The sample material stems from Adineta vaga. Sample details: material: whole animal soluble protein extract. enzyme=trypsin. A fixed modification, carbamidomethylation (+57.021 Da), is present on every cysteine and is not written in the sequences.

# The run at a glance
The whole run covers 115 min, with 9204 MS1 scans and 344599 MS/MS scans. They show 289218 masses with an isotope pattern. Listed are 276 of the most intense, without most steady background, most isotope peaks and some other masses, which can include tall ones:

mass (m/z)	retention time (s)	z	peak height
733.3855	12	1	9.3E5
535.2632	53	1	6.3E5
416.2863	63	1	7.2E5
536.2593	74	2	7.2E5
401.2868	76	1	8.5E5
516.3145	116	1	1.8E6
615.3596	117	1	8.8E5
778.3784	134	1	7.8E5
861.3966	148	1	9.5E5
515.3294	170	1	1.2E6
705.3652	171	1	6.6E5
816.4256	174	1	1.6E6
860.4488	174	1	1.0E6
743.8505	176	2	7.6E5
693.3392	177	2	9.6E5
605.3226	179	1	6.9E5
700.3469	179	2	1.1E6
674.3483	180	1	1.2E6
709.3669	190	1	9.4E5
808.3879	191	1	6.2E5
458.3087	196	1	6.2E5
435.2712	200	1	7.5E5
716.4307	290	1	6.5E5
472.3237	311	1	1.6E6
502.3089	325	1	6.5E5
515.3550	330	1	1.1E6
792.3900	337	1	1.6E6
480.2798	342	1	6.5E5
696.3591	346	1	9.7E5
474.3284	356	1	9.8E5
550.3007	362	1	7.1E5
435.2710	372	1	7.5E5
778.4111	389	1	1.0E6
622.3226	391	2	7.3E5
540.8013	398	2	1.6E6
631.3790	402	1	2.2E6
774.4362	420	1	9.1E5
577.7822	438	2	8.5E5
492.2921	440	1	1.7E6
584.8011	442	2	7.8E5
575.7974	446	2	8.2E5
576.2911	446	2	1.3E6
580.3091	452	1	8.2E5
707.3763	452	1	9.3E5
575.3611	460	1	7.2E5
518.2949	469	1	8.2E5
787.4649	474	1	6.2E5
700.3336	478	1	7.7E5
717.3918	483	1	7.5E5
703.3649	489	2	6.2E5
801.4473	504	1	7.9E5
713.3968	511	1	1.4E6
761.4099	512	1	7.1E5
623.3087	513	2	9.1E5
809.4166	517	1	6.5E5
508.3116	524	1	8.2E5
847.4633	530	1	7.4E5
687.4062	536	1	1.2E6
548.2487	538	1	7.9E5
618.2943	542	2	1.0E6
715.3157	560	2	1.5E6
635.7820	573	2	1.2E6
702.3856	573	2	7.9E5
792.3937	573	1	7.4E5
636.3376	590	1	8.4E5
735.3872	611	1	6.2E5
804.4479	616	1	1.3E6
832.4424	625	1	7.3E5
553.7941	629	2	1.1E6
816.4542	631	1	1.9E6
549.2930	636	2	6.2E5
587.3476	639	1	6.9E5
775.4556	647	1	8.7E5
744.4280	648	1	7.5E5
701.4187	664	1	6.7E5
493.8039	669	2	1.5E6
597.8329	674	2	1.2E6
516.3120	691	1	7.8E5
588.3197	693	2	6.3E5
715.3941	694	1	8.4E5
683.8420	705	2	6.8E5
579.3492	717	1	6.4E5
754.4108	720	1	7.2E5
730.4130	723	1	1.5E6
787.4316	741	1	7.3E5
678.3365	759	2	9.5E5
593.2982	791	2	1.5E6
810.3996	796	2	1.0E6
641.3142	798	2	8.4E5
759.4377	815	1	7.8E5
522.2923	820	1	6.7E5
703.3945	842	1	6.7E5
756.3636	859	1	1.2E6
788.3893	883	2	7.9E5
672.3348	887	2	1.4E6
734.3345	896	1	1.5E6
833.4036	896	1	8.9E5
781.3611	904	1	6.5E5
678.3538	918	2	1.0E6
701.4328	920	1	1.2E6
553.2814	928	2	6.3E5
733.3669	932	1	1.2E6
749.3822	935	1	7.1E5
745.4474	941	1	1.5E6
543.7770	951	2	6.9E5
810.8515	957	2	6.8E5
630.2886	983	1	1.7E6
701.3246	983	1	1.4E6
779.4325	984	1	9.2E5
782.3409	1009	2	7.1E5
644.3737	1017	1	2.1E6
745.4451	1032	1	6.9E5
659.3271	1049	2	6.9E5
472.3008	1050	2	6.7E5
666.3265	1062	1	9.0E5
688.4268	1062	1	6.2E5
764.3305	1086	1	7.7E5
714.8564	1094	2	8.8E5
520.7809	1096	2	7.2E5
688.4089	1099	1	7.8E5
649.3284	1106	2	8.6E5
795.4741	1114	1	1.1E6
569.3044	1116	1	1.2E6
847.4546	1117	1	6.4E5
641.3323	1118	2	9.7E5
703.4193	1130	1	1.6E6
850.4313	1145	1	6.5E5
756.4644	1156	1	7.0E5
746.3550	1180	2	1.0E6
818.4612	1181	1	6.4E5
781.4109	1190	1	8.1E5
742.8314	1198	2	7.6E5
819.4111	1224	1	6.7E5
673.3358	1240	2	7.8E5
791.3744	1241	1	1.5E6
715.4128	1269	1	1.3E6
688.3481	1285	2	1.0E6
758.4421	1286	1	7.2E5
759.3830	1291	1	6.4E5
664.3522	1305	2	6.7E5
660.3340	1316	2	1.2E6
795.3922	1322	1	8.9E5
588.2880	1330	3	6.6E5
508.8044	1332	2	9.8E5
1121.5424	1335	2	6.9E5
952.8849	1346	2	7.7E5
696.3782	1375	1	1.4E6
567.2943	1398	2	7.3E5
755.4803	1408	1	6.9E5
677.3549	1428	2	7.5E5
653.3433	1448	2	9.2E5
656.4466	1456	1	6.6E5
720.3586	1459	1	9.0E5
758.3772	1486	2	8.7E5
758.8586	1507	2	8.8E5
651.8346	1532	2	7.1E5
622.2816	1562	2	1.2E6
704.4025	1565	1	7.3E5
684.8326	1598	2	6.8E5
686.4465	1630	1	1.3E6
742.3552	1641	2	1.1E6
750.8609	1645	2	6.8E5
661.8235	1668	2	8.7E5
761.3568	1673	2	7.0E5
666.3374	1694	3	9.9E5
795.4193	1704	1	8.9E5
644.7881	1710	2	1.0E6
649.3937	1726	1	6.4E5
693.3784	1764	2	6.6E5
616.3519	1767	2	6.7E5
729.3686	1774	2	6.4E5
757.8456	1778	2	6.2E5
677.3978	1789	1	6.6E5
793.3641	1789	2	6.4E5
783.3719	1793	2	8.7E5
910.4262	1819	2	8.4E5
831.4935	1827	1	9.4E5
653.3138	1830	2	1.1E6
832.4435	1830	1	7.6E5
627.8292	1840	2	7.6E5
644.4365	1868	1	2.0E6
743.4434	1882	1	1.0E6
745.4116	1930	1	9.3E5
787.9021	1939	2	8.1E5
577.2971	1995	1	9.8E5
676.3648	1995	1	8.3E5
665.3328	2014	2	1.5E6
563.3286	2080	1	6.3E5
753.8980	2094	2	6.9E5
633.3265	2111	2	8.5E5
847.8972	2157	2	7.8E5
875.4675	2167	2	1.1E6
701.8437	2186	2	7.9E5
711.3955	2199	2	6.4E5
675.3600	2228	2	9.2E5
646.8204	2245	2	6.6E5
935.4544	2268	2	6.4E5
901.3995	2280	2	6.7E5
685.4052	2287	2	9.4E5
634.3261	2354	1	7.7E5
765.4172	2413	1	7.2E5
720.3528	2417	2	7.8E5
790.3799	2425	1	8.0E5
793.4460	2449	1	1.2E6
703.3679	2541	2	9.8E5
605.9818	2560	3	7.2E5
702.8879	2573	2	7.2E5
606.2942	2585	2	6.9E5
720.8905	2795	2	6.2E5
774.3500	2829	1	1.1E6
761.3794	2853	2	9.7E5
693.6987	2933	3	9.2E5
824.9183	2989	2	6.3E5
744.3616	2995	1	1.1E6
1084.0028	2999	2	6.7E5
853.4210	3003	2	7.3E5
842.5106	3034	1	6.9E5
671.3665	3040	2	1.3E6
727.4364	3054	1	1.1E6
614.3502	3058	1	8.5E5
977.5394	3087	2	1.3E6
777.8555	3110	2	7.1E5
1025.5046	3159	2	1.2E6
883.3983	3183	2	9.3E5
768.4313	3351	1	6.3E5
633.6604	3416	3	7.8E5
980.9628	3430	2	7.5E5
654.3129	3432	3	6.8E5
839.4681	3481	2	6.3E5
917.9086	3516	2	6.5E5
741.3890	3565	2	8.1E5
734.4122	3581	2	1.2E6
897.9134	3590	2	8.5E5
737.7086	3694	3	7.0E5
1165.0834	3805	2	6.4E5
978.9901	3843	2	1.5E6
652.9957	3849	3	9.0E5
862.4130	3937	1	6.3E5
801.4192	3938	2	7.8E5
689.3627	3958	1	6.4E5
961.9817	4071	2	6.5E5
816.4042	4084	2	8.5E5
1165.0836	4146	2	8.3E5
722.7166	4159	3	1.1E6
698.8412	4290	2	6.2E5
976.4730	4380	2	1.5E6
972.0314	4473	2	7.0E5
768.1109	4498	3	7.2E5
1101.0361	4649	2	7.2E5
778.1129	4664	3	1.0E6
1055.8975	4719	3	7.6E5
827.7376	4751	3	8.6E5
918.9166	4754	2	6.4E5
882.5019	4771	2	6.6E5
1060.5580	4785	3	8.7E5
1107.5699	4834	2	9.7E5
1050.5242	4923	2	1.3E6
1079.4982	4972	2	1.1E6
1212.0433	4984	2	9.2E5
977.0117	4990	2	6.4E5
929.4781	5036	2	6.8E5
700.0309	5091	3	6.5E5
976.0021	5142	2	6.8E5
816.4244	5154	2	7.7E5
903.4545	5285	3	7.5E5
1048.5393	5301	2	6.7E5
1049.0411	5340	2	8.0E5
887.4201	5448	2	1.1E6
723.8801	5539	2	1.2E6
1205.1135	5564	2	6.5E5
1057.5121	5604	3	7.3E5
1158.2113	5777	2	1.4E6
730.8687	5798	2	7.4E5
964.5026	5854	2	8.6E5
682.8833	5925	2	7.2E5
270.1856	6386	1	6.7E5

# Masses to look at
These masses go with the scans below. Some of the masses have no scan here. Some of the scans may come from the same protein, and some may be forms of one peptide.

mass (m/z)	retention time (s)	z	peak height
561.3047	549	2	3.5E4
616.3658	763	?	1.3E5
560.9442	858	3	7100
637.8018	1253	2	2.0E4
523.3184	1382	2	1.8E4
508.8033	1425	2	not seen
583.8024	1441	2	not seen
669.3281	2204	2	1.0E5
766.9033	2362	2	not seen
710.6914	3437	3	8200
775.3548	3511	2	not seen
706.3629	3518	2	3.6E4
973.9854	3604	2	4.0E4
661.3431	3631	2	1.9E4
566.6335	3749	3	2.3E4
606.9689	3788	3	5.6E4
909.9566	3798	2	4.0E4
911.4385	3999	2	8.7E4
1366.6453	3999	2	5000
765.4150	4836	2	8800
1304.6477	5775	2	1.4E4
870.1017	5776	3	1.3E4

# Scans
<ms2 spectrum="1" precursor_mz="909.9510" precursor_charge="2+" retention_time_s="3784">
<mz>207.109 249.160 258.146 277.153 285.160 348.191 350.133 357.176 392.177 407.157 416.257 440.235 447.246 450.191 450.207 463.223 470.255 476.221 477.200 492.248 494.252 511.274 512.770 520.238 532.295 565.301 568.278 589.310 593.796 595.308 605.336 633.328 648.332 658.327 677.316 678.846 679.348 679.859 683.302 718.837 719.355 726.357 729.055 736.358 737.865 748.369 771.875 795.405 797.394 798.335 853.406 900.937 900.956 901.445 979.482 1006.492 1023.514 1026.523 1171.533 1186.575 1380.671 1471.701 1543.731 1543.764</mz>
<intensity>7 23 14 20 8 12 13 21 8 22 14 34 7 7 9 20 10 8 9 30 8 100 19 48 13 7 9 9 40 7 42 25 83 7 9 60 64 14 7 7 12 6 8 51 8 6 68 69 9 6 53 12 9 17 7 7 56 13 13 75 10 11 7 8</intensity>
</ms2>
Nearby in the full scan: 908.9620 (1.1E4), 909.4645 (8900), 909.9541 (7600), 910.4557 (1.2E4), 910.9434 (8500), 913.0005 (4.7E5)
Leading candidate: IYADGIYDLFHAGHAR, probability 99%
Source protein: choline-phosphate cytidylyltransferase (BJG266_LOCUS11764, A0A814BD75, Adineta steineri)
Peak annotations: a2+ (249.160); b2+ (277.153); b3+ (348.191); YAD internal (350.133); ADGI internal (357.176); YADG internal (407.157); y4+ (440.235); b4+ (463.223); a5+ (492.248); y5-NH3+ (494.252); y5+ (511.274); b5+ (520.238); y10++ (593.796); b6+ (633.328); y6+ (648.332); y12++ (678.846); y12++ isotope (679.348); b13++ (718.837); y13++ (736.358); y14++ (771.875); y7+ (795.405); y15++ (853.406); p-H2O++ (900.937); p-NH3++ (901.445); b9-H2O+ (1006.492); y9+ (1023.514); y10+ (1186.575); y13+ (1471.701)

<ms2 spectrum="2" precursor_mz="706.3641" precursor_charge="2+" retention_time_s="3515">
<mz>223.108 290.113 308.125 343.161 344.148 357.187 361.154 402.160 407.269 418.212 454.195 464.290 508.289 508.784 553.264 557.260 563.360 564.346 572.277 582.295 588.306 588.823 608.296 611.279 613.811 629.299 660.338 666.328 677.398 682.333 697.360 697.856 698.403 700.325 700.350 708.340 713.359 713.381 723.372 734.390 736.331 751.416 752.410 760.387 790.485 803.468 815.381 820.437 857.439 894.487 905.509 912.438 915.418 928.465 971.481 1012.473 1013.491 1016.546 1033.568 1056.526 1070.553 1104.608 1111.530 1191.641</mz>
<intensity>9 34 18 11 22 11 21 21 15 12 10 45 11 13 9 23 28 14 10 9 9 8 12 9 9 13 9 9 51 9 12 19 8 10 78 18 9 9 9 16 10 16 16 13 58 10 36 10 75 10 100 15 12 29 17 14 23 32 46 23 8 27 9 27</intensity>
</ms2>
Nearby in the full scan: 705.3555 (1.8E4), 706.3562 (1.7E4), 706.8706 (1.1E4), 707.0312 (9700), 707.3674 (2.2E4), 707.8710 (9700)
Leading candidate: GYSAQDLNVGFLK, probability 80%; or GYSAQDLNVGFIK, probability 20%
Mass alone cannot separate the I and L versions.
Source protein: choline-phosphate cytidylyltransferase (BJG266_LOCUS11764, A0A814BD75, Adineta steineri)
Peak annotations (best match): b3-H2O+ (290.113); b3+ (308.125); DLN internal (343.161); b4-H2O+ (361.154); SAQD internal (402.160); y3+ (407.269); NVGF internal (418.212); y4+ (464.290); y9-H2O++ (508.289); y9-NH3++ (508.784); y5+ (563.360); y6+ (677.398); p-H2O++ (697.360); p-NH3++ (697.856); y7+ (790.485); y8+ (905.509); y9-NH3+ (1016.546); y9+ (1033.568); y10+ (1104.608); y11+ (1191.641)
Looks chimeric with: LGWQIDPFGHSR, charge 2, m/z 706.86; its peaks: y6+ (700.350); b6+ (713.359); y7+ (815.381); y8+ (928.465); y9+ (1056.526)

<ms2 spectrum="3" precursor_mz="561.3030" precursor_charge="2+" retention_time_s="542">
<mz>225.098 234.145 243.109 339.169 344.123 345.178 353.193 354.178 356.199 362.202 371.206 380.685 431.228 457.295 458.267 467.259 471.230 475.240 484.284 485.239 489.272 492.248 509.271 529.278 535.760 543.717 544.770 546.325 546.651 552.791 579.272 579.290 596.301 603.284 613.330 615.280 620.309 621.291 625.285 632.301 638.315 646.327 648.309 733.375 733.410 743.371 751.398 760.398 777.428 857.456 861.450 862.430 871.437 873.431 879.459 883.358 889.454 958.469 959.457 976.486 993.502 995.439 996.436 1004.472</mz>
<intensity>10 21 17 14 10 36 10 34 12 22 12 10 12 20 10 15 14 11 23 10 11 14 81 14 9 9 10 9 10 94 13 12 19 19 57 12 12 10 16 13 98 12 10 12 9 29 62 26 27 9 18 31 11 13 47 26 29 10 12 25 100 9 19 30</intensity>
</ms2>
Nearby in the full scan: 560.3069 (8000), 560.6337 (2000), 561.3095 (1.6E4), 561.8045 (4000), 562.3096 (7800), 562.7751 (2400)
Leading candidate: KNQLEFQSK, probability 99%
Source protein: choline-phosphate cytidylyltransferase (BJG266_LOCUS11764, A0A814BD75, Adineta steineri)
Peak annotations: y2+ (234.145); NQ internal (243.109); y3-NH3+ (345.178); b3-H2O+ (353.193); b3-NH3+ (354.178); y3+ (362.202); b3+ (371.206); y7-H2O++ (431.228); b4-NH3+ (467.259); b4+ (484.284); NQLE internal (485.239); y4-NH3+ (492.248); y4+ (509.271); p-NH3++ (552.791); b5-NH3+ (596.301); b5+ (613.330); y5-H2O+ (620.309); y5-NH3+ (621.291); y5+ (638.315); b6-NH3+ (743.371); y6+ (751.398); b6+ (760.398); y7-H2O+ (861.450); y7-NH3+ (862.430); b7-NH3+ (871.437); y7+ (879.459); b8-NH3+ (958.469); y8+ (993.502)

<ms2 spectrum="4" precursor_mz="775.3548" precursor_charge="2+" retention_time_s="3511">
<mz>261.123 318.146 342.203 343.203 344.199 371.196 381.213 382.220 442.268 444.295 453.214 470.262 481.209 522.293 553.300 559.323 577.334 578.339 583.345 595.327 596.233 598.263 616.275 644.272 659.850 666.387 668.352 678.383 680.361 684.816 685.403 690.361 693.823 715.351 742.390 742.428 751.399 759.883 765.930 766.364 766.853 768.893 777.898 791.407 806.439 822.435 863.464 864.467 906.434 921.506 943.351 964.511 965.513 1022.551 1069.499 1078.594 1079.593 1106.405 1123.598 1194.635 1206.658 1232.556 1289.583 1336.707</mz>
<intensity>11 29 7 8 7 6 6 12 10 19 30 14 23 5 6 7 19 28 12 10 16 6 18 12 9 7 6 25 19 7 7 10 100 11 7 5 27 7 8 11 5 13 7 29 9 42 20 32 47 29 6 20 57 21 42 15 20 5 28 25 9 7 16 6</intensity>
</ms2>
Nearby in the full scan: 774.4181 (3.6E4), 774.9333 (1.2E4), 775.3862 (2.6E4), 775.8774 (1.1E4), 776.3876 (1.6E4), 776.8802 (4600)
Leading candidate: YPGYYDTMDVGIR, probability 99%
Source protein: Acyl-CoA synthetase short-chain family member 3, mitochondrial (OXD698_LOCUS18072, A0A819BAP5, Adineta steineri)
Peak annotations: b2+ (261.123); b3+ (318.146); y4+ (444.295); a4+ (453.214); b4+ (481.209); y5+ (559.323); PGYYD internal (596.233); a5+ (616.275); b5+ (644.272); y12-H2O++ (684.816); y6+ (690.361); y12++ (693.823); y7+ (791.407); y8+ (906.434); y9+ (1069.499); b9+ (1106.405); y10+ (1232.556); y11+ (1289.583)
Looks chimeric with: VLEQLTGQTPVFSK, charge 2, m/z 773.93; its peaks: b3+ (342.203); y3+ (381.213); b4+ (470.262); y5+ (577.334); b5+ (583.345); y6+ (678.383); y7+ (806.439); y8+ (863.464); y9+ (964.511)

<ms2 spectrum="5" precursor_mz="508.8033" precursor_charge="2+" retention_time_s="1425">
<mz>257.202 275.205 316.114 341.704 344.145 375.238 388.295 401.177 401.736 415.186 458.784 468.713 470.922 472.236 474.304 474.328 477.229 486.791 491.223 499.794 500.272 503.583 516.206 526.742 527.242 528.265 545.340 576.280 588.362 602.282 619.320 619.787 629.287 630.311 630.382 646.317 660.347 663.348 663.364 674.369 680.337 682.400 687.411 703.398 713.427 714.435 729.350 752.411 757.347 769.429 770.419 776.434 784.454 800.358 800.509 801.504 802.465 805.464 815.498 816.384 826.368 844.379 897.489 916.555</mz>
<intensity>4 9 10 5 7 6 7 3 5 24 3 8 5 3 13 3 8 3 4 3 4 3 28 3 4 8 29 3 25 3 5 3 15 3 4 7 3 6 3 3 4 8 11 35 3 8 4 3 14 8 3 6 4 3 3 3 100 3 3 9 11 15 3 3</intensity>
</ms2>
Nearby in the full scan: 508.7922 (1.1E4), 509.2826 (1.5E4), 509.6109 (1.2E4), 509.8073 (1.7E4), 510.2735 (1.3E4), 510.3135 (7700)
Leading candidate: TIVDEAIKK, probability 80%
Source protein: Acyl-CoA synthetase short-chain family member 3, mitochondrial (OXD698_LOCUS18072, A0A819BAP5, Adineta steineri), if the peptide is right
Peak annotations: y2+ (275.205); DEA internal (316.114); VDE internal (344.145); y3+ (388.295); y7++ (401.736); p-H2O++ (499.794); y5+ (588.362); y6+ (703.398); y7-H2O+ (784.454); y7+ (802.465)

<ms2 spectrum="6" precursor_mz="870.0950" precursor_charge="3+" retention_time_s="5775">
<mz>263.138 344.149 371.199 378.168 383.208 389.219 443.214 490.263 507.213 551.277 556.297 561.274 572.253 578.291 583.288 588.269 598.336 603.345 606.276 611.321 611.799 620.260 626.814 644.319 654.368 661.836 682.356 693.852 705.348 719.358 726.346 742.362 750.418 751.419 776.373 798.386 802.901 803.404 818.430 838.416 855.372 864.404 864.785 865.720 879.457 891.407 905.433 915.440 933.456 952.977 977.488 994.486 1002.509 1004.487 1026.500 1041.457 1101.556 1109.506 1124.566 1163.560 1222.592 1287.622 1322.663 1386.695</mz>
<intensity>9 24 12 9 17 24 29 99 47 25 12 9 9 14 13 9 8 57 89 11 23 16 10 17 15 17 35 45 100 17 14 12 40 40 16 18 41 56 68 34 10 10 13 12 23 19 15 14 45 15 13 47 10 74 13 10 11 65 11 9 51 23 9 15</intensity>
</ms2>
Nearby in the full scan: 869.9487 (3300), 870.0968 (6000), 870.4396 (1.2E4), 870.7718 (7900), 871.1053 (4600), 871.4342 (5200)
Leading candidate: YVDEVVIDAPWVLDDEFLTQNK, probability 99%
Source protein: choline-phosphate cytidylyltransferase (BJG266_LOCUS11764, A0A814BD75, Adineta steineri)
Peak annotations: b2+ (263.138); b3+ (378.168); PWV internal (383.208); y3+ (389.219); VDEV internal (443.214); y4+ (490.263); b4+ (507.213); b5-H2O+ (588.269); y5+ (603.345); b5+ (606.276); PWVLD internal (611.321); y10++ (611.799); b6+ (705.348); PWVLDD internal (726.346); y6+ (750.418); y13++ (802.901); y13++ isotope (803.404); b7+ (818.430); y14++ (838.416); y7+ (879.457); b8-H2O+ (915.440); b8+ (933.456); y8+ (994.486); b9+ (1004.487); b10+ (1101.556); y9+ (1109.506); y10+ (1222.592); b11+ (1287.622); b12+ (1386.695)

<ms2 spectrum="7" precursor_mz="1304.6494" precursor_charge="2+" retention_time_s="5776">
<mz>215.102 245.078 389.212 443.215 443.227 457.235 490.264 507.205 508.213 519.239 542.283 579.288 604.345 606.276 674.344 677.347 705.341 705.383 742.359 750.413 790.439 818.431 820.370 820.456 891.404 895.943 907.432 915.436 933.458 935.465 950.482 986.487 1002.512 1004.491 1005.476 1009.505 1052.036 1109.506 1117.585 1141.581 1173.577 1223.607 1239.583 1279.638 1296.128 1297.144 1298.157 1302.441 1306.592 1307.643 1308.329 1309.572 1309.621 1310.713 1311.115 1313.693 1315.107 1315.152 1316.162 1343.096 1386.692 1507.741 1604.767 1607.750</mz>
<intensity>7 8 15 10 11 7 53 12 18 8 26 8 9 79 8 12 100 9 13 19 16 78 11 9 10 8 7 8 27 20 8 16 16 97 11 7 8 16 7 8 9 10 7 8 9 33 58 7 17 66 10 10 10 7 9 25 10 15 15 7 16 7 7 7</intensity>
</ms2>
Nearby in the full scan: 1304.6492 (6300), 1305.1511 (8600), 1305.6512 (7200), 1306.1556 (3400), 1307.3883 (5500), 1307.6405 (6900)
Same neutral mass as scan 6, at another charge and at about the same time. Shared peaks include scan 6's b7+, b8+, b9+, b12+, y3+, y4+, y6+ and y9+.
Leading candidate: YVDEVVIDAPWVLDDEFLTQNK, probability 99%
Source protein: choline-phosphate cytidylyltransferase (BJG266_LOCUS11764, A0A814BD75, Adineta steineri)
Peak annotations: VD internal (215.102); DE internal (245.078); y3+ (389.212); VDEV internal (443.215); y4+ (490.264); b4+ (507.205); b5+ (606.276); a6+ (677.347); b6+ (705.341); y6+ (750.413); a7+ (790.439); b7+ (818.431); y15++ (895.943); b8-H2O+ (915.436); b8+ (933.458); b9-H2O+ (986.487); b9+ (1004.491); y9+ (1109.506); y20++ (1173.577); p-NH3++ (1296.128); b12+ (1386.692); y12+ (1507.741); y13+ (1604.767)

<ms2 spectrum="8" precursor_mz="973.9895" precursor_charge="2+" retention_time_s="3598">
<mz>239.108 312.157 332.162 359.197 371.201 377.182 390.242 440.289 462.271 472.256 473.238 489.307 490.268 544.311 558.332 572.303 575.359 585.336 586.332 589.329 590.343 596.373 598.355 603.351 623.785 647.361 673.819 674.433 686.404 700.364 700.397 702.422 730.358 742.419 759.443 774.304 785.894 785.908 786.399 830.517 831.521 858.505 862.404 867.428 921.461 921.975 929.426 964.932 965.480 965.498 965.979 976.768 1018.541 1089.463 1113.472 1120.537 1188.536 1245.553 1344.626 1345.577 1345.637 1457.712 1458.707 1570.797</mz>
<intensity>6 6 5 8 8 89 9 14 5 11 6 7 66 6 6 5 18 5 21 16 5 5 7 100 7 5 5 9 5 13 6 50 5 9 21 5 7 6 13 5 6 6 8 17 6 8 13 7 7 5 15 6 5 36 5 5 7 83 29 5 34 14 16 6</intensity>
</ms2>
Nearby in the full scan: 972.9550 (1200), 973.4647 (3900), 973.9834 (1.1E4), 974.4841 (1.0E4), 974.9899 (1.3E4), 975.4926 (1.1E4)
Leading candidate: NVYLLVGVCNDDLTHSK, probability 99%
Source protein: choline-phosphate cytidylyltransferase (BJG266_LOCUS11764, A0A814BD75, Adineta steineri)
Peak annotations: y3+ (371.201); b3+ (377.182); YLL internal (390.242); a4+ (462.271); y4+ (472.256); b4-NH3+ (473.238); VYLL internal (489.307); b4+ (490.268); a5+ (575.359); y5+ (585.336); b5-NH3+ (586.332); b5+ (603.351); y6+ (700.364); b6+ (702.422); b7-NH3+ (742.419); b7+ (759.443); y14++ (785.894); y14++ isotope (786.399); a8+ (830.517); b8+ (858.505); y15++ (867.428); y8+ (929.426); p-NH3++ (965.480); p-NH3++ isotope (965.979); b9+ (1018.541); y9+ (1089.463); y10+ (1188.536); y11+ (1245.553); y12+ (1344.626); y12+ isotope (1345.637); y13+ (1457.712); b13-NH3+ (1458.707); y14+ (1570.797)

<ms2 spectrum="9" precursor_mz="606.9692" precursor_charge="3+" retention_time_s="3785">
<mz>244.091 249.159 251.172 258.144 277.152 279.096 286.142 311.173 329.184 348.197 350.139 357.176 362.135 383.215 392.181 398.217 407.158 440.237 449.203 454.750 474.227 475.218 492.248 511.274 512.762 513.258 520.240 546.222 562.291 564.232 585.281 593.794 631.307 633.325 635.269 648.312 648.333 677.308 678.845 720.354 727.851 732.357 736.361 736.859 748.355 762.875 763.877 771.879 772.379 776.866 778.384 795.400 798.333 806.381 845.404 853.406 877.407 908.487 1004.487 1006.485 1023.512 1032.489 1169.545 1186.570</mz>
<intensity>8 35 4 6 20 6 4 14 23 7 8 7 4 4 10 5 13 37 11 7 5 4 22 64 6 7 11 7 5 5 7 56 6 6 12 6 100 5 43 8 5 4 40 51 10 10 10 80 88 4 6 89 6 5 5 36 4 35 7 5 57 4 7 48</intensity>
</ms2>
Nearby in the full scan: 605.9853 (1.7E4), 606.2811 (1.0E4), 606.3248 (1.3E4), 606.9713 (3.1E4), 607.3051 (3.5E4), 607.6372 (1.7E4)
Same neutral mass as scan 1, at another charge and at about the same time. Shared peaks include scan 1's y7+, y9+, y10+, y10++, y12++, y13++, y14++ and y15++.
Leading candidate: IYADGIYDLFHAGHAR, probability 99%
Source protein: choline-phosphate cytidylyltransferase (BJG266_LOCUS11764, A0A814BD75, Adineta steineri)
Peak annotations: ADG internal (244.091); a2+ (249.159); b2+ (277.152); YD internal (279.096); DGI internal (286.142); b3+ (348.197); ADGI internal (357.176); y3+ (383.215); IYD internal (392.181); LFH internal (398.217); YADG internal (407.158); y4+ (440.237); DGIY internal (449.203); y8++ (454.750); a5+ (492.248); y5+ (511.274); b5+ (520.240); y10-NH3++ (585.281); y10++ (593.794); y6-NH3+ (631.307); b6+ (633.325); y6+ (648.333); y12++ (678.845); y13-NH3++ (727.851); y13++ (736.361); y13++ isotope (736.859); y14-H2O++ (762.875); y14++ (771.879); y14++ isotope (772.379); b7-H2O+ (778.384); y7+ (795.400); y15++ (853.406); y8+ (908.487); b9-H2O+ (1006.485); y9+ (1023.512); y10-NH3+ (1169.545); y10+ (1186.570)

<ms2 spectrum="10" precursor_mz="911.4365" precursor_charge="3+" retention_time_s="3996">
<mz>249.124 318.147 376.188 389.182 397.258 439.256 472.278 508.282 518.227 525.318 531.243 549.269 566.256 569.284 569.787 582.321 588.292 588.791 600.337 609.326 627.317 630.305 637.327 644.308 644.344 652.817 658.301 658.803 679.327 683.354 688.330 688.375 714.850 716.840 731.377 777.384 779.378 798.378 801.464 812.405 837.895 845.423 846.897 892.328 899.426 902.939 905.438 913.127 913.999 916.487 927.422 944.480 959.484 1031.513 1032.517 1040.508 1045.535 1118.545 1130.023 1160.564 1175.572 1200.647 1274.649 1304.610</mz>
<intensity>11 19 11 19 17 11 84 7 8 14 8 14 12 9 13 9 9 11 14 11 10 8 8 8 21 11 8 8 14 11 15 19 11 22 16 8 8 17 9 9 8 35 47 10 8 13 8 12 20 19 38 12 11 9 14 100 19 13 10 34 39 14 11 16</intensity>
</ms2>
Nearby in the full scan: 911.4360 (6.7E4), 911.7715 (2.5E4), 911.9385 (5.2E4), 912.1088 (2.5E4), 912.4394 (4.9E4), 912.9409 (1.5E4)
Leading candidate: IDFVAHDEIPYGAEGSDDIYQHIK, probability 99%
Source protein: choline-phosphate cytidylyltransferase (BJG266_LOCUS11764, A0A814BD75, Adineta steineri)
Peak annotations: PYG internal (318.147); b3+ (376.188); PYGA internal (389.182); y3+ (397.258); y4-NH3+ (508.282); PYGAE internal (518.227); y4+ (525.318); b10++ (569.284); b10++ isotope (569.787); y10++ (588.292); y10++ isotope (588.791); y11++ (652.817); b12++ (679.327); b6+ (683.354); y12++ (688.330); y5+ (688.375); b13++ (714.850); y13++ (716.840); b14++ (779.378); b7+ (798.378); y6+ (801.464); y15-H2O++ (837.895); y15++ (846.897); a8+ (899.426); p-H2O+++ (905.438); y7+ (916.487); b8+ (927.422); y8+ (1031.513); b9+ (1040.508); y9+ (1118.545); y10+ (1175.572); y11+ (1304.610)

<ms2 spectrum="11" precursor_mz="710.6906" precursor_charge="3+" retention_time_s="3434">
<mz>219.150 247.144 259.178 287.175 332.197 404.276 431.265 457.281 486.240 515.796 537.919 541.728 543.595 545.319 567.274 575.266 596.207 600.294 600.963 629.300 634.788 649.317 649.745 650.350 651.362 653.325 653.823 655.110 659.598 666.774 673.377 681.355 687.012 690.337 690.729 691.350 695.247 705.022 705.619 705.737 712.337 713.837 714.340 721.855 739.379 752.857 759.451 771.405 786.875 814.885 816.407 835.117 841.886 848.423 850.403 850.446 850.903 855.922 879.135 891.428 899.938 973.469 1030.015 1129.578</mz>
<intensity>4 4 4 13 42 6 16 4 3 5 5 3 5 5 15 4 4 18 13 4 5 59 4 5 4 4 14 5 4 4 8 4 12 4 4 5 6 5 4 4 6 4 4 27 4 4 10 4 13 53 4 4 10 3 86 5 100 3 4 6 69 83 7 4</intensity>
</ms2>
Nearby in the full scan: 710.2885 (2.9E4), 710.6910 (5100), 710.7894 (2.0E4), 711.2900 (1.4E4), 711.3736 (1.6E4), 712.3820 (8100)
Leading candidate: ALFVAGEHCDRDTLLWAR, probability 99%
Source protein: Acyl-CoA synthetase short-chain family member 3, mitochondrial (OXD698_LOCUS18072, A0A819BAP5, Adineta steineri)
Peak annotations: FV-CO internal (219.150); FV internal (247.144); b3+ (332.197); b4+ (431.265); y8++ (515.796); y4+ (545.319); y15+++ (600.294); y16+++ (649.317); y10++ (653.325); y17+++ (687.012); p-NH3+++ (705.022); y11++ (721.855); y6+ (759.451); y13++ (814.885); y14-NH3++ (841.886); y14++ (850.403); y14++ isotope (850.903); y15-NH3++ (891.428); y15++ (899.938); y16++ (973.469); y17++ (1030.015)

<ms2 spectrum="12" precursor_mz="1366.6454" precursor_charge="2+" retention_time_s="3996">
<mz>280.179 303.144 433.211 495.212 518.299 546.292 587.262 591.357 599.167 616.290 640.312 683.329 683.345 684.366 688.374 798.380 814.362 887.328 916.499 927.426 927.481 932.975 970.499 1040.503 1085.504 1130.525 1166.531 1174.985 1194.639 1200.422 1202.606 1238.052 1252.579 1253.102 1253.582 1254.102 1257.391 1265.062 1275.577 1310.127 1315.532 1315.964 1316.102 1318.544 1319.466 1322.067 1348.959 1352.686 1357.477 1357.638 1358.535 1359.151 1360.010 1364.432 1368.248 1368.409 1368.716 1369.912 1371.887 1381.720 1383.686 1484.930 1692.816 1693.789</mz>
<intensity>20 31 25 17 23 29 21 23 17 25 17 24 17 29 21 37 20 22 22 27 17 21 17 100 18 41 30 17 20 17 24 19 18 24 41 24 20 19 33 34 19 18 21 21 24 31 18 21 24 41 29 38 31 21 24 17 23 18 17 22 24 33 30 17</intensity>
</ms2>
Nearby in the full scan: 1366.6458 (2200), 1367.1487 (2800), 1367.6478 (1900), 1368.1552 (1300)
The same neutral mass as scan 10, in a different charge state and at about the same time. Recurring here: that scan's b6+, b7+, b8+, b9+, y5+ and y7+.
Leading candidate: IDFVAHDEIPYGAEGSDDIYQHIK, probability 90%
Source protein: choline-phosphate cytidylyltransferase (BJG266_LOCUS11764, A0A814BD75, Adineta steineri)
Peak annotations: a5+ (518.299); b5+ (546.292); b6+ (683.345); y5+ (688.374); b7+ (798.380); y7+ (916.499); b8+ (927.426); b9+ (1040.503); y19-NH3++ (1085.504); y22++ (1252.579); y23++ (1310.127); b12+ (1357.638); y15+ (1692.816)

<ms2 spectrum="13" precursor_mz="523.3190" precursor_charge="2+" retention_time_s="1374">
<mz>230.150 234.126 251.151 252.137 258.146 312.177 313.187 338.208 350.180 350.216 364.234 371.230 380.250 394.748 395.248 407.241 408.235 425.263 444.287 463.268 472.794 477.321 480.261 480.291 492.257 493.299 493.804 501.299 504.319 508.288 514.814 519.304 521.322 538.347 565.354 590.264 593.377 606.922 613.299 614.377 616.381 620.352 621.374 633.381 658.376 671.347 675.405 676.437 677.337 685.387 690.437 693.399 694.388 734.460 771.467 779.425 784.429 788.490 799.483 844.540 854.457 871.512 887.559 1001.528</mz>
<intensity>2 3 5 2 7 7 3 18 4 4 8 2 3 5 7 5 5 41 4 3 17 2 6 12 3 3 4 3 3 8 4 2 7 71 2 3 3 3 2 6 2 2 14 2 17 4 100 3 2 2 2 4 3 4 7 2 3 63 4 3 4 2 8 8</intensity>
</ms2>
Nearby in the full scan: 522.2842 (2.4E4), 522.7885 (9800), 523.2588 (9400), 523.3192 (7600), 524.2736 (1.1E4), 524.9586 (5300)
Leading candidate: TGVLHLLHR, probability 99%
Source protein: a variant or close relative of choline-phosphate cytidylyltransferase (BJG266_LOCUS11764, A0A814BD75, Adineta steineri)
Peak annotations: a3+ (230.150); LH internal (251.151); b3+ (258.146); y2+ (312.177); y5++ (338.208); LHL internal (364.234); b4+ (371.230); y6++ (394.748); GVLH internal (407.241); y3-NH3+ (408.235); y3+ (425.263); y7++ (444.287); y8++ (472.794); LHLL internal (477.321); a5+ (480.291); b5+ (508.288); y4-NH3+ (521.322); y4+ (538.347); a6+ (593.377); b6+ (621.374); y5-NH3+ (658.376); y5+ (675.405); b7+ (734.460); y6-NH3+ (771.467); y6+ (788.490); b8+ (871.512); y7+ (887.559)

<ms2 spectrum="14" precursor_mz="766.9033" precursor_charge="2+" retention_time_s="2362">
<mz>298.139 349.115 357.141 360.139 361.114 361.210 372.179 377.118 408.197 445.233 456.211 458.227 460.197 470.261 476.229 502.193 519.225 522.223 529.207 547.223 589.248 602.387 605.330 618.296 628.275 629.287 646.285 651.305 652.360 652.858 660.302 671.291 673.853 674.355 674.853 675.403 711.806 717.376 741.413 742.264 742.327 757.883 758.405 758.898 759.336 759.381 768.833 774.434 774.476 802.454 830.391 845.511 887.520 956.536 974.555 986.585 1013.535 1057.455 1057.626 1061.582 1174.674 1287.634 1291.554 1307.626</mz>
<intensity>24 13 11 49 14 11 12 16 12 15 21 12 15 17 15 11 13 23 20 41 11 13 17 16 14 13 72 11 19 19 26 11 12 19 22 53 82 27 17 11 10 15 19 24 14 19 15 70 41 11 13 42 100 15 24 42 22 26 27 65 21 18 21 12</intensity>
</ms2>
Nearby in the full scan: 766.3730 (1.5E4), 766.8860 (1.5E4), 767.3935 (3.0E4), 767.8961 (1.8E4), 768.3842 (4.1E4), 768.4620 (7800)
Leading candidate: VSECAVIGLKDDVK, probability 99%
Source protein: Acyl-CoA synthetase short-chain family member 3, mitochondrial (OXD698_LOCUS18072, A0A819BAP5, Adineta steineri)
Peak annotations: b3-H2O+ (298.139); y3+ (361.210); y4-H2O+ (458.227); y4+ (476.229); a5+ (519.225); b5-H2O+ (529.207); b5+ (547.223); a6+ (618.296); b6-H2O+ (628.275); b6+ (646.285); y12++ (673.853); y12++ isotope (674.355); y12++ 2nd isotope (674.853); y13++ (717.376); p-H2O++ (757.883); p-NH3++ (758.405); b7+ (759.381); y7+ (774.434); y8+ (887.520); y9+ (986.585); y10+ (1057.626); b12+ (1287.634)

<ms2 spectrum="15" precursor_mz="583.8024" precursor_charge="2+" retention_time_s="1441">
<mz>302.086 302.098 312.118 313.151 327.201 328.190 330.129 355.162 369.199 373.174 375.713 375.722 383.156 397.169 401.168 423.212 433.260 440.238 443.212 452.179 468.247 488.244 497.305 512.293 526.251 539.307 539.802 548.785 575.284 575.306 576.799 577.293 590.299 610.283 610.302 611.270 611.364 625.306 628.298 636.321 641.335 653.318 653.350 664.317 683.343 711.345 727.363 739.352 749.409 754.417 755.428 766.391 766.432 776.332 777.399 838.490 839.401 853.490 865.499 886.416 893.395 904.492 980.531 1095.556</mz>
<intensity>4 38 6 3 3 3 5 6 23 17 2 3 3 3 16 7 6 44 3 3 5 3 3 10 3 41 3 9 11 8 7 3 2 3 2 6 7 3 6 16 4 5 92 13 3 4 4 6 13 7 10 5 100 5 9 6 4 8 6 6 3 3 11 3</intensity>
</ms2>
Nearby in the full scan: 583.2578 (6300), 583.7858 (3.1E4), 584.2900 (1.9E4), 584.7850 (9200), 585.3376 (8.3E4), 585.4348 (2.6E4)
Leading candidate: ADDVLNVAGHR, probability 99%
Source protein: Acyl-CoA synthetase short-chain family member 3, mitochondrial (OXD698_LOCUS18072, A0A819BAP5, Adineta steineri)
Peak annotations: b3+ (302.098); VLN internal (327.201); DVL internal (328.190); DDV internal (330.129); y3+ (369.199); a4+ (373.174); b4-H2O+ (383.156); b4+ (401.168); y4-NH3+ (423.212); y8++ (433.260); y4+ (440.238); DDVL internal (443.212); y5+ (539.307); p-NH3++ (575.284); b6-H2O+ (610.283); b6-NH3+ (611.270); b6+ (628.298); y6-NH3+ (636.321); y6+ (653.350); b7+ (727.363); y7-NH3+ (749.409); y7+ (766.432); y8+ (865.499); y9+ (980.531); y10+ (1095.556)

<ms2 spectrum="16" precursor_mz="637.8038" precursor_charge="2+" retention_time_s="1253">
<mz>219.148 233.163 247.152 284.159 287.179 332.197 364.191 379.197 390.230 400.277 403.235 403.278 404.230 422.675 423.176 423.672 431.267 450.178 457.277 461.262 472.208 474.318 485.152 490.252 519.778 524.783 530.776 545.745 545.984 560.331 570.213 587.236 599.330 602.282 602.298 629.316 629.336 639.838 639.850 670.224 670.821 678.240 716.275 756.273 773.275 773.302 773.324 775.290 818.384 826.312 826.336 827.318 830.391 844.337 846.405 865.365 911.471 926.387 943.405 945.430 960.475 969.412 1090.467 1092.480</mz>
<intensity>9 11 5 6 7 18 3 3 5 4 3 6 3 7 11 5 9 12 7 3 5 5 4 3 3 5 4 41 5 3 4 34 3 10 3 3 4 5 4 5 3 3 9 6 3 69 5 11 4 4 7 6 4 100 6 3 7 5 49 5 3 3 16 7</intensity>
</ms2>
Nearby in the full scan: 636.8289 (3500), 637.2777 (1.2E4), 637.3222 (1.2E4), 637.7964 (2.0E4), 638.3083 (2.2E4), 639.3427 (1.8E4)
Compared with scan 11, this peptide measures about 855.46 Da lighter. The peaks in common include that scan's b3+ and b4+. Shifted by that mass, divided by the ion's charge: scan 11's y14++ to 422.675 (y7++ here), y15++ to 472.208 (y8++ here), y16++ to 545.745 (y9++ here), y17++ to 602.282 (y10++ here).
Leading candidate: ALFVAGEHCDR, probability 99%
Source protein: Acyl-CoA synthetase short-chain family member 3, mitochondrial (OXD698_LOCUS18072, A0A819BAP5, Adineta steineri)
Peak annotations: b3+ (332.197); y7++ (422.675); b4+ (431.267); y3+ (450.178); y8++ (472.208); y9++ (545.745); y4-NH3+ (570.213); y4+ (587.236); y10++ (602.282); y5+ (716.275); y6-NH3+ (756.273); y6+ (773.302); y7-H2O+ (826.336); y7-NH3+ (827.318); y7+ (844.337); y8-NH3+ (926.387); y8+ (943.405); y9+ (1090.467)

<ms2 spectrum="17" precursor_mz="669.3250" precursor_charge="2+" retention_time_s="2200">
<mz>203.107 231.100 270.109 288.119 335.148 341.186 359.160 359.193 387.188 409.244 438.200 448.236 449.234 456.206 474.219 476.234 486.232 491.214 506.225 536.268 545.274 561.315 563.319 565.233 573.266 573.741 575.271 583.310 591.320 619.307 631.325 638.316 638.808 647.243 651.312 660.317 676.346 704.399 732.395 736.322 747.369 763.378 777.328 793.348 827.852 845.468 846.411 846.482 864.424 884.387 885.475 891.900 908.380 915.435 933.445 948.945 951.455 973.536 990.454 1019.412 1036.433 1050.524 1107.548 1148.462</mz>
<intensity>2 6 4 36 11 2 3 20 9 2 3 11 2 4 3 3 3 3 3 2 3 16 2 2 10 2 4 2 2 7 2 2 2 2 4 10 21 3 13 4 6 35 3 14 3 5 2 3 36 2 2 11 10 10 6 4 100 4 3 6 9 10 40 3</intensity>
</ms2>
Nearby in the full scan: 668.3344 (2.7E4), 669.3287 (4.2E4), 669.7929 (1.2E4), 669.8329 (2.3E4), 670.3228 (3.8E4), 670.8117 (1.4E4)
Leading candidate: TEGVSTSDIICR, probability 99%
Source protein: choline-phosphate cytidylyltransferase (BJG266_LOCUS11764, A0A814BD75, Adineta steineri)
Peak annotations: b2+ (231.100); b3-H2O+ (270.109); b3+ (288.119); y2+ (335.148); a4+ (359.193); b4+ (387.188); y3+ (448.236); b5-H2O+ (456.206); b5+ (474.219); y8++ (476.234); y10-H2O++ (545.274); y4+ (561.315); b6+ (575.271); p-H2O++ (660.317); y5+ (676.346); y6+ (763.378); b8+ (777.328); y7-H2O+ (846.411); y7+ (864.424); y8-H2O+ (933.445); y8+ (951.455); y9+ (1050.524); y10+ (1107.548)

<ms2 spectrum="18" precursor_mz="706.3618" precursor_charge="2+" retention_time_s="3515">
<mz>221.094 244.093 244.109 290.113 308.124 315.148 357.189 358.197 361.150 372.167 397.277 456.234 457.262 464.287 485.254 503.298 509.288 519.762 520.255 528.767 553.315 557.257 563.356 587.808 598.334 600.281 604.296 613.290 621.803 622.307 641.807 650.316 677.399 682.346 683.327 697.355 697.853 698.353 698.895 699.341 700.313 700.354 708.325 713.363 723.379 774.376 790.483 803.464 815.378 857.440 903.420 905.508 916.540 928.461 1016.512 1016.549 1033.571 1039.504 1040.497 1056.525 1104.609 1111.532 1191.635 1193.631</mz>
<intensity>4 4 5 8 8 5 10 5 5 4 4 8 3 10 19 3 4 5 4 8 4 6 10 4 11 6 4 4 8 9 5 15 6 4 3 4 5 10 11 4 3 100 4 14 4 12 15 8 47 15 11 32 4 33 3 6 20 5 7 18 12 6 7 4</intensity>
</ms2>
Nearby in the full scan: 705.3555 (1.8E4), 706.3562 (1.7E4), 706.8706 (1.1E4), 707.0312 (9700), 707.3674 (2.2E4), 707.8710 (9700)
Leading candidate: GYSAQDLNVGFLK, probability 80%; or GYSAQDLNVGFIK, probability 20%
Mass alone cannot separate the I and L versions.
Source protein: choline-phosphate cytidylyltransferase (BJG266_LOCUS11764, A0A814BD75, Adineta steineri)
Peak annotations (best match): b2+ (221.094); b3-H2O+ (290.113); b3+ (308.124); b4-H2O+ (361.150); y4+ (464.287); y5+ (563.356); y11-NH3++ (587.808); y6+ (677.399); p-H2O++ (697.355); p-NH3++ (697.853); y7+ (790.483); y8+ (905.508); y9-NH3+ (1016.549); y9+ (1033.571); y10+ (1104.609); y11+ (1191.635)
Looks chimeric with: LGWQIDPFGHSR, charge 2, m/z 706.86; its peaks: y4+ (456.234); b4+ (485.254); b5+ (598.334); y6+ (700.354); b6+ (713.363); y7+ (815.378); y8+ (928.461); y9+ (1056.525)

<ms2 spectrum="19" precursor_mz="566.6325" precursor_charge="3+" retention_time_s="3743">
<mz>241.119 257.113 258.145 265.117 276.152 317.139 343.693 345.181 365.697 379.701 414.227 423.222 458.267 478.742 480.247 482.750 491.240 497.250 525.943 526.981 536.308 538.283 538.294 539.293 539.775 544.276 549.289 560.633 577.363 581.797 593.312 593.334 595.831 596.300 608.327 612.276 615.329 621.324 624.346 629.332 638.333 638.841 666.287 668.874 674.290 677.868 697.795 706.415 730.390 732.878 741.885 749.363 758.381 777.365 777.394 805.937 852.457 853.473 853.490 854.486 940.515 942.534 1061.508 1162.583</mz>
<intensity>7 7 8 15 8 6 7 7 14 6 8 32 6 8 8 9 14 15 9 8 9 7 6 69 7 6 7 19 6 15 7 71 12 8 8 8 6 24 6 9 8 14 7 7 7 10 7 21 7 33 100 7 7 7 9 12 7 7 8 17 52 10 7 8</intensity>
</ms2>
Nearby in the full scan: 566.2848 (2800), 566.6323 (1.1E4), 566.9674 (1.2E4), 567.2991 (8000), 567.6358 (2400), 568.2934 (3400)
Leading candidate: SKEYIHSFIGLFEK, probability 99%
Source protein: choline-phosphate cytidylyltransferase (BJG266_LOCUS11764, A0A814BD75, Adineta steineri)
Peak annotations: y2-H2O+ (258.145); y2+ (276.152); b3+ (345.181); b6++ (379.701); y3+ (423.222); y4+ (536.308); y9++ (539.293); b9-H2O++ (544.276); p-H2O+++ (560.633); b10++ (581.797); y5+ (593.334); y10++ (595.831); b5+ (621.324); b11-H2O++ (629.332); b11++ (638.333); y6+ (706.415); a6+ (730.390); y12-H2O++ (732.878); y12++ (741.885); b6+ (758.381); y13++ (805.937); y7+ (853.490); y8+ (940.515); b10+ (1162.583)

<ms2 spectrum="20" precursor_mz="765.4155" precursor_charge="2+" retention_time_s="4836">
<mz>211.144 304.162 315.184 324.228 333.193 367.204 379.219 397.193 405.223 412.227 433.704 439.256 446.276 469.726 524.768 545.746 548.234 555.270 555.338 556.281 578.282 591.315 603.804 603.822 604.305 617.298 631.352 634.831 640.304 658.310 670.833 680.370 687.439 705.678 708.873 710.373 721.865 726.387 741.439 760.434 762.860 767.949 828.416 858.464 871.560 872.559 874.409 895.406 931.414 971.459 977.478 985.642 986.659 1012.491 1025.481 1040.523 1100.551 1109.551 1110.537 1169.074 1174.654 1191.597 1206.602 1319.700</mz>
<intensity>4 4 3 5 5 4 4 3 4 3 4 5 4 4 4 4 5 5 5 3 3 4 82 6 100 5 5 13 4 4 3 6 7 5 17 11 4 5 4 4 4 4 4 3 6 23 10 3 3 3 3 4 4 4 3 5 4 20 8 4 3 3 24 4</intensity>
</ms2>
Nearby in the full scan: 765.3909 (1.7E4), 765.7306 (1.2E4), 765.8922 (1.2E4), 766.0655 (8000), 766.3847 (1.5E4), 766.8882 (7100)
Leading candidate: LPLPPGCFTTLWK, probability 99%
Source protein: Acyl-CoA synthetase short-chain family member 3, mitochondrial (OXD698_LOCUS18072, A0A819BAP5, Adineta steineri)
Peak annotations: b2+ (211.144); y2-H2O+ (315.184); b3+ (324.228); y2+ (333.193); y3+ (446.276); y7-NH3++ (469.726); y9++ (555.270); y10++ (603.804); y10++ isotope (604.305); y5-NH3+ (631.352); y12++ (708.873); y8+ (1012.491); y9+ (1109.551); y10+ (1206.602); y11+ (1319.700)

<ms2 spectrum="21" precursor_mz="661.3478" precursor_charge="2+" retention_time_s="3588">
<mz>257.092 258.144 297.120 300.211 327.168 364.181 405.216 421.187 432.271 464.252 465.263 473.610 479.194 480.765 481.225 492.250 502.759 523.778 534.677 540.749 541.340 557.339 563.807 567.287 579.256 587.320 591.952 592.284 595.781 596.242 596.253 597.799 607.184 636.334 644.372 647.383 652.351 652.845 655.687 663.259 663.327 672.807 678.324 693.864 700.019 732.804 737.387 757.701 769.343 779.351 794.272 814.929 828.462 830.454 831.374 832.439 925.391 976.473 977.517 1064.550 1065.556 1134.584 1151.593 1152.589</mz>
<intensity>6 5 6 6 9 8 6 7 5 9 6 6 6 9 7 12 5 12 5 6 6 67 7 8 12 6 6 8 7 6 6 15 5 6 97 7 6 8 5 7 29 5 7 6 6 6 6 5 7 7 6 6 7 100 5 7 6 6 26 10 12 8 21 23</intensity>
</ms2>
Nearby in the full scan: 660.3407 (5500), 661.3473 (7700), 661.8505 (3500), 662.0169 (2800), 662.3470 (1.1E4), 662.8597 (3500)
Leading candidate: AVSSFWSPTALR, probability 99%
Source protein: a variant or close relative of Acyl-CoA synthetase short-chain family member 3, mitochondrial (OXD698_LOCUS18072, A0A819BAP5, Adineta steineri)
Peak annotations: b3+ (258.144); b4-H2O+ (327.168); SFW internal (421.187); a5+ (464.252); b5+ (492.250); y9-H2O++ (523.778); y5+ (557.339); y10-H2O++ (567.287); y6+ (644.372); p-H2O++ (652.351); p-NH3++ (652.845); b6+ (678.324); y7+ (830.454); y8+ (977.517); y9+ (1064.550); y9+ isotope (1065.556); y10+ (1151.593); y10+ isotope (1152.589)

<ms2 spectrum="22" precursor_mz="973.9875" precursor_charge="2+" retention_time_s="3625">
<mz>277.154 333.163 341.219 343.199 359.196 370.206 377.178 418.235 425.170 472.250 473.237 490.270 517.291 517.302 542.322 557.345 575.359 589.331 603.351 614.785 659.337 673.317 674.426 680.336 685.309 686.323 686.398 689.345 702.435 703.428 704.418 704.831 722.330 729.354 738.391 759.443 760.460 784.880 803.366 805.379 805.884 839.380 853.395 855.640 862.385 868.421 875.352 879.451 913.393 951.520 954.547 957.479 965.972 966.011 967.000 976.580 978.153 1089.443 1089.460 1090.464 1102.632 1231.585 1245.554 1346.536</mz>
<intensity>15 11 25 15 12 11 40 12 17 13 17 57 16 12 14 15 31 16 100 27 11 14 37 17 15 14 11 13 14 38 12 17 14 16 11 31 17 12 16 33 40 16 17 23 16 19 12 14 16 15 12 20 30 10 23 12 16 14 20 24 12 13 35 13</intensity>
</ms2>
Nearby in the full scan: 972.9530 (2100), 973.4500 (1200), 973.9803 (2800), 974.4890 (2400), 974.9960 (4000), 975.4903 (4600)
Same precursor as scan 8 and at about the same time. The peaks in common include scan 8's b3+, b4+, b5+, b7+, y4+, y9+ and y11+.
Leading candidate: NVYLLVGVCNDDLTHSK, probability 90%
Source protein: choline-phosphate cytidylyltransferase (BJG266_LOCUS11764, A0A814BD75, Adineta steineri)
Peak annotations: b3+ (377.178); y4+ (472.250); b4-NH3+ (473.237); b4+ (490.270); a5+ (575.359); b5+ (603.351); y13++ (729.354); b7+ (759.443); y9+ (1089.460); y9+ isotope (1090.464); y11+ (1245.554)

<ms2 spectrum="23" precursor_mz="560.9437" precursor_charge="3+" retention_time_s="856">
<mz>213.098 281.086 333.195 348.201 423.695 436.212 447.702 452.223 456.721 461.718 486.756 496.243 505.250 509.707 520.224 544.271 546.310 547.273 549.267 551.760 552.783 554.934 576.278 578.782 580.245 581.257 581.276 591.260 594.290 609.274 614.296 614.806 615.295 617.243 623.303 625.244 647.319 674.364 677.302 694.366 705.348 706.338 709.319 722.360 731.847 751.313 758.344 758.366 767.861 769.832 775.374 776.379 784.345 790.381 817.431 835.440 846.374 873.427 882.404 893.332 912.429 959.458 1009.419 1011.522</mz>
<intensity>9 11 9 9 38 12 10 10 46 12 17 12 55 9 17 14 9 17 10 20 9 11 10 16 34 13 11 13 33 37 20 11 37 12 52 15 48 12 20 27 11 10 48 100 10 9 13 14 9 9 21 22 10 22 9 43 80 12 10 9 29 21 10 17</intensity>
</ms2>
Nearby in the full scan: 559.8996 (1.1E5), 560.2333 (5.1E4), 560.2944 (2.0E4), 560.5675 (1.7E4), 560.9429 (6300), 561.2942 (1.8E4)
Leading candidate: HGNQTAIIHDSAMTGK, probability 90%
Source protein: Acyl-CoA synthetase short-chain family member 3, mitochondrial (OXD698_LOCUS18072, A0A819BAP5, Adineta steineri)
Peak annotations: y8++ (423.695); b9++ (486.756); b5-H2O+ (520.224); b10++ (544.271); p-H2O+++ (554.934); y6-H2O+ (576.278); b11-H2O++ (578.782); a6+ (581.276); b6-H2O+ (591.260); y6+ (594.290); b6+ (609.274); b12-H2O++ (614.296); b12++ (623.303); a7+ (694.366); y7+ (709.319); b7+ (722.360); b15++ (767.861); b8-H2O+ (817.431); b8+ (835.440); y8+ (846.374); y9+ (959.458)

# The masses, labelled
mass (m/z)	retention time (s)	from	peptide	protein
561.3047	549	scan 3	KNQLEFQSK	choline-phosphate cytidylyltransferase (A0A814BD75)
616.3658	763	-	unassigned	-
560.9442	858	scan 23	HGNQTAIIHDSAMTGK	Acyl-CoA synthetase short-chain family member 3, mitochondrial (A0A819BAP5)
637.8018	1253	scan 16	ALFVAGEHCDR	Acyl-CoA synthetase short-chain family member 3, mitochondrial (A0A819BAP5)
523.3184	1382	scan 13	TGVLHLLHR	a variant or close relative of choline-phosphate cytidylyltransferase (A0A814BD75)
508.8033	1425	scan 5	TIVDEAIKK (uncertain)	Acyl-CoA synthetase short-chain family member 3, mitochondrial (A0A819BAP5), if the peptide is right
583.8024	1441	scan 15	ADDVLNVAGHR	Acyl-CoA synthetase short-chain family member 3, mitochondrial (A0A819BAP5)
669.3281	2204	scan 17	TEGVSTSDIICR	choline-phosphate cytidylyltransferase (A0A814BD75)
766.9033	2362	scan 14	VSECAVIGLKDDVK	Acyl-CoA synthetase short-chain family member 3, mitochondrial (A0A819BAP5)
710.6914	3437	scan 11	ALFVAGEHCDRDTLLWAR	Acyl-CoA synthetase short-chain family member 3, mitochondrial (A0A819BAP5)
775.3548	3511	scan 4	YPGYYDTMDVGIR	Acyl-CoA synthetase short-chain family member 3, mitochondrial (A0A819BAP5)
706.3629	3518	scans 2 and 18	GYSAQDLNVGFLK (I or L uncertain)	choline-phosphate cytidylyltransferase (A0A814BD75)
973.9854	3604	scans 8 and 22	NVYLLVGVCNDDLTHSK	choline-phosphate cytidylyltransferase (A0A814BD75)
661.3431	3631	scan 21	AVSSFWSPTALR	a variant or close relative of Acyl-CoA synthetase short-chain family member 3, mitochondrial (A0A819BAP5)
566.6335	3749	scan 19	SKEYIHSFIGLFEK	choline-phosphate cytidylyltransferase (A0A814BD75)
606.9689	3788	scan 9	IYADGIYDLFHAGHAR	choline-phosphate cytidylyltransferase (A0A814BD75)
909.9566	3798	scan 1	IYADGIYDLFHAGHAR	choline-phosphate cytidylyltransferase (A0A814BD75)
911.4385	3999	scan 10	IDFVAHDEIPYGAEGSDDIYQHIK	choline-phosphate cytidylyltransferase (A0A814BD75)
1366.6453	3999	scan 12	IDFVAHDEIPYGAEGSDDIYQHIK	choline-phosphate cytidylyltransferase (A0A814BD75)
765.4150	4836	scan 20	LPLPPGCFTTLWK	Acyl-CoA synthetase short-chain family member 3, mitochondrial (A0A819BAP5)
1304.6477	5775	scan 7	YVDEVVIDAPWVLDDEFLTQNK	choline-phosphate cytidylyltransferase (A0A814BD75)
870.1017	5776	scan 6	YVDEVVIDAPWVLDDEFLTQNK	choline-phosphate cytidylyltransferase (A0A814BD75)

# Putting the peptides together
- Scans 1, 2, 3, 6, 7, 8, 9, 10, 12, 13, 17, 18, 19 and 22: 9 peptides of choline-phosphate cytidylyltransferase (BJG266_LOCUS11764, A0A814BD75, Adineta steineri) or of its close relatives.
- Scans 4, 11, 14, 15, 16, 20, 21 and 23: 8 peptides of Acyl-CoA synthetase short-chain family member 3, mitochondrial (OXD698_LOCUS18072, A0A819BAP5, Adineta steineri) or of its close relatives. Scan 5 may belong here too.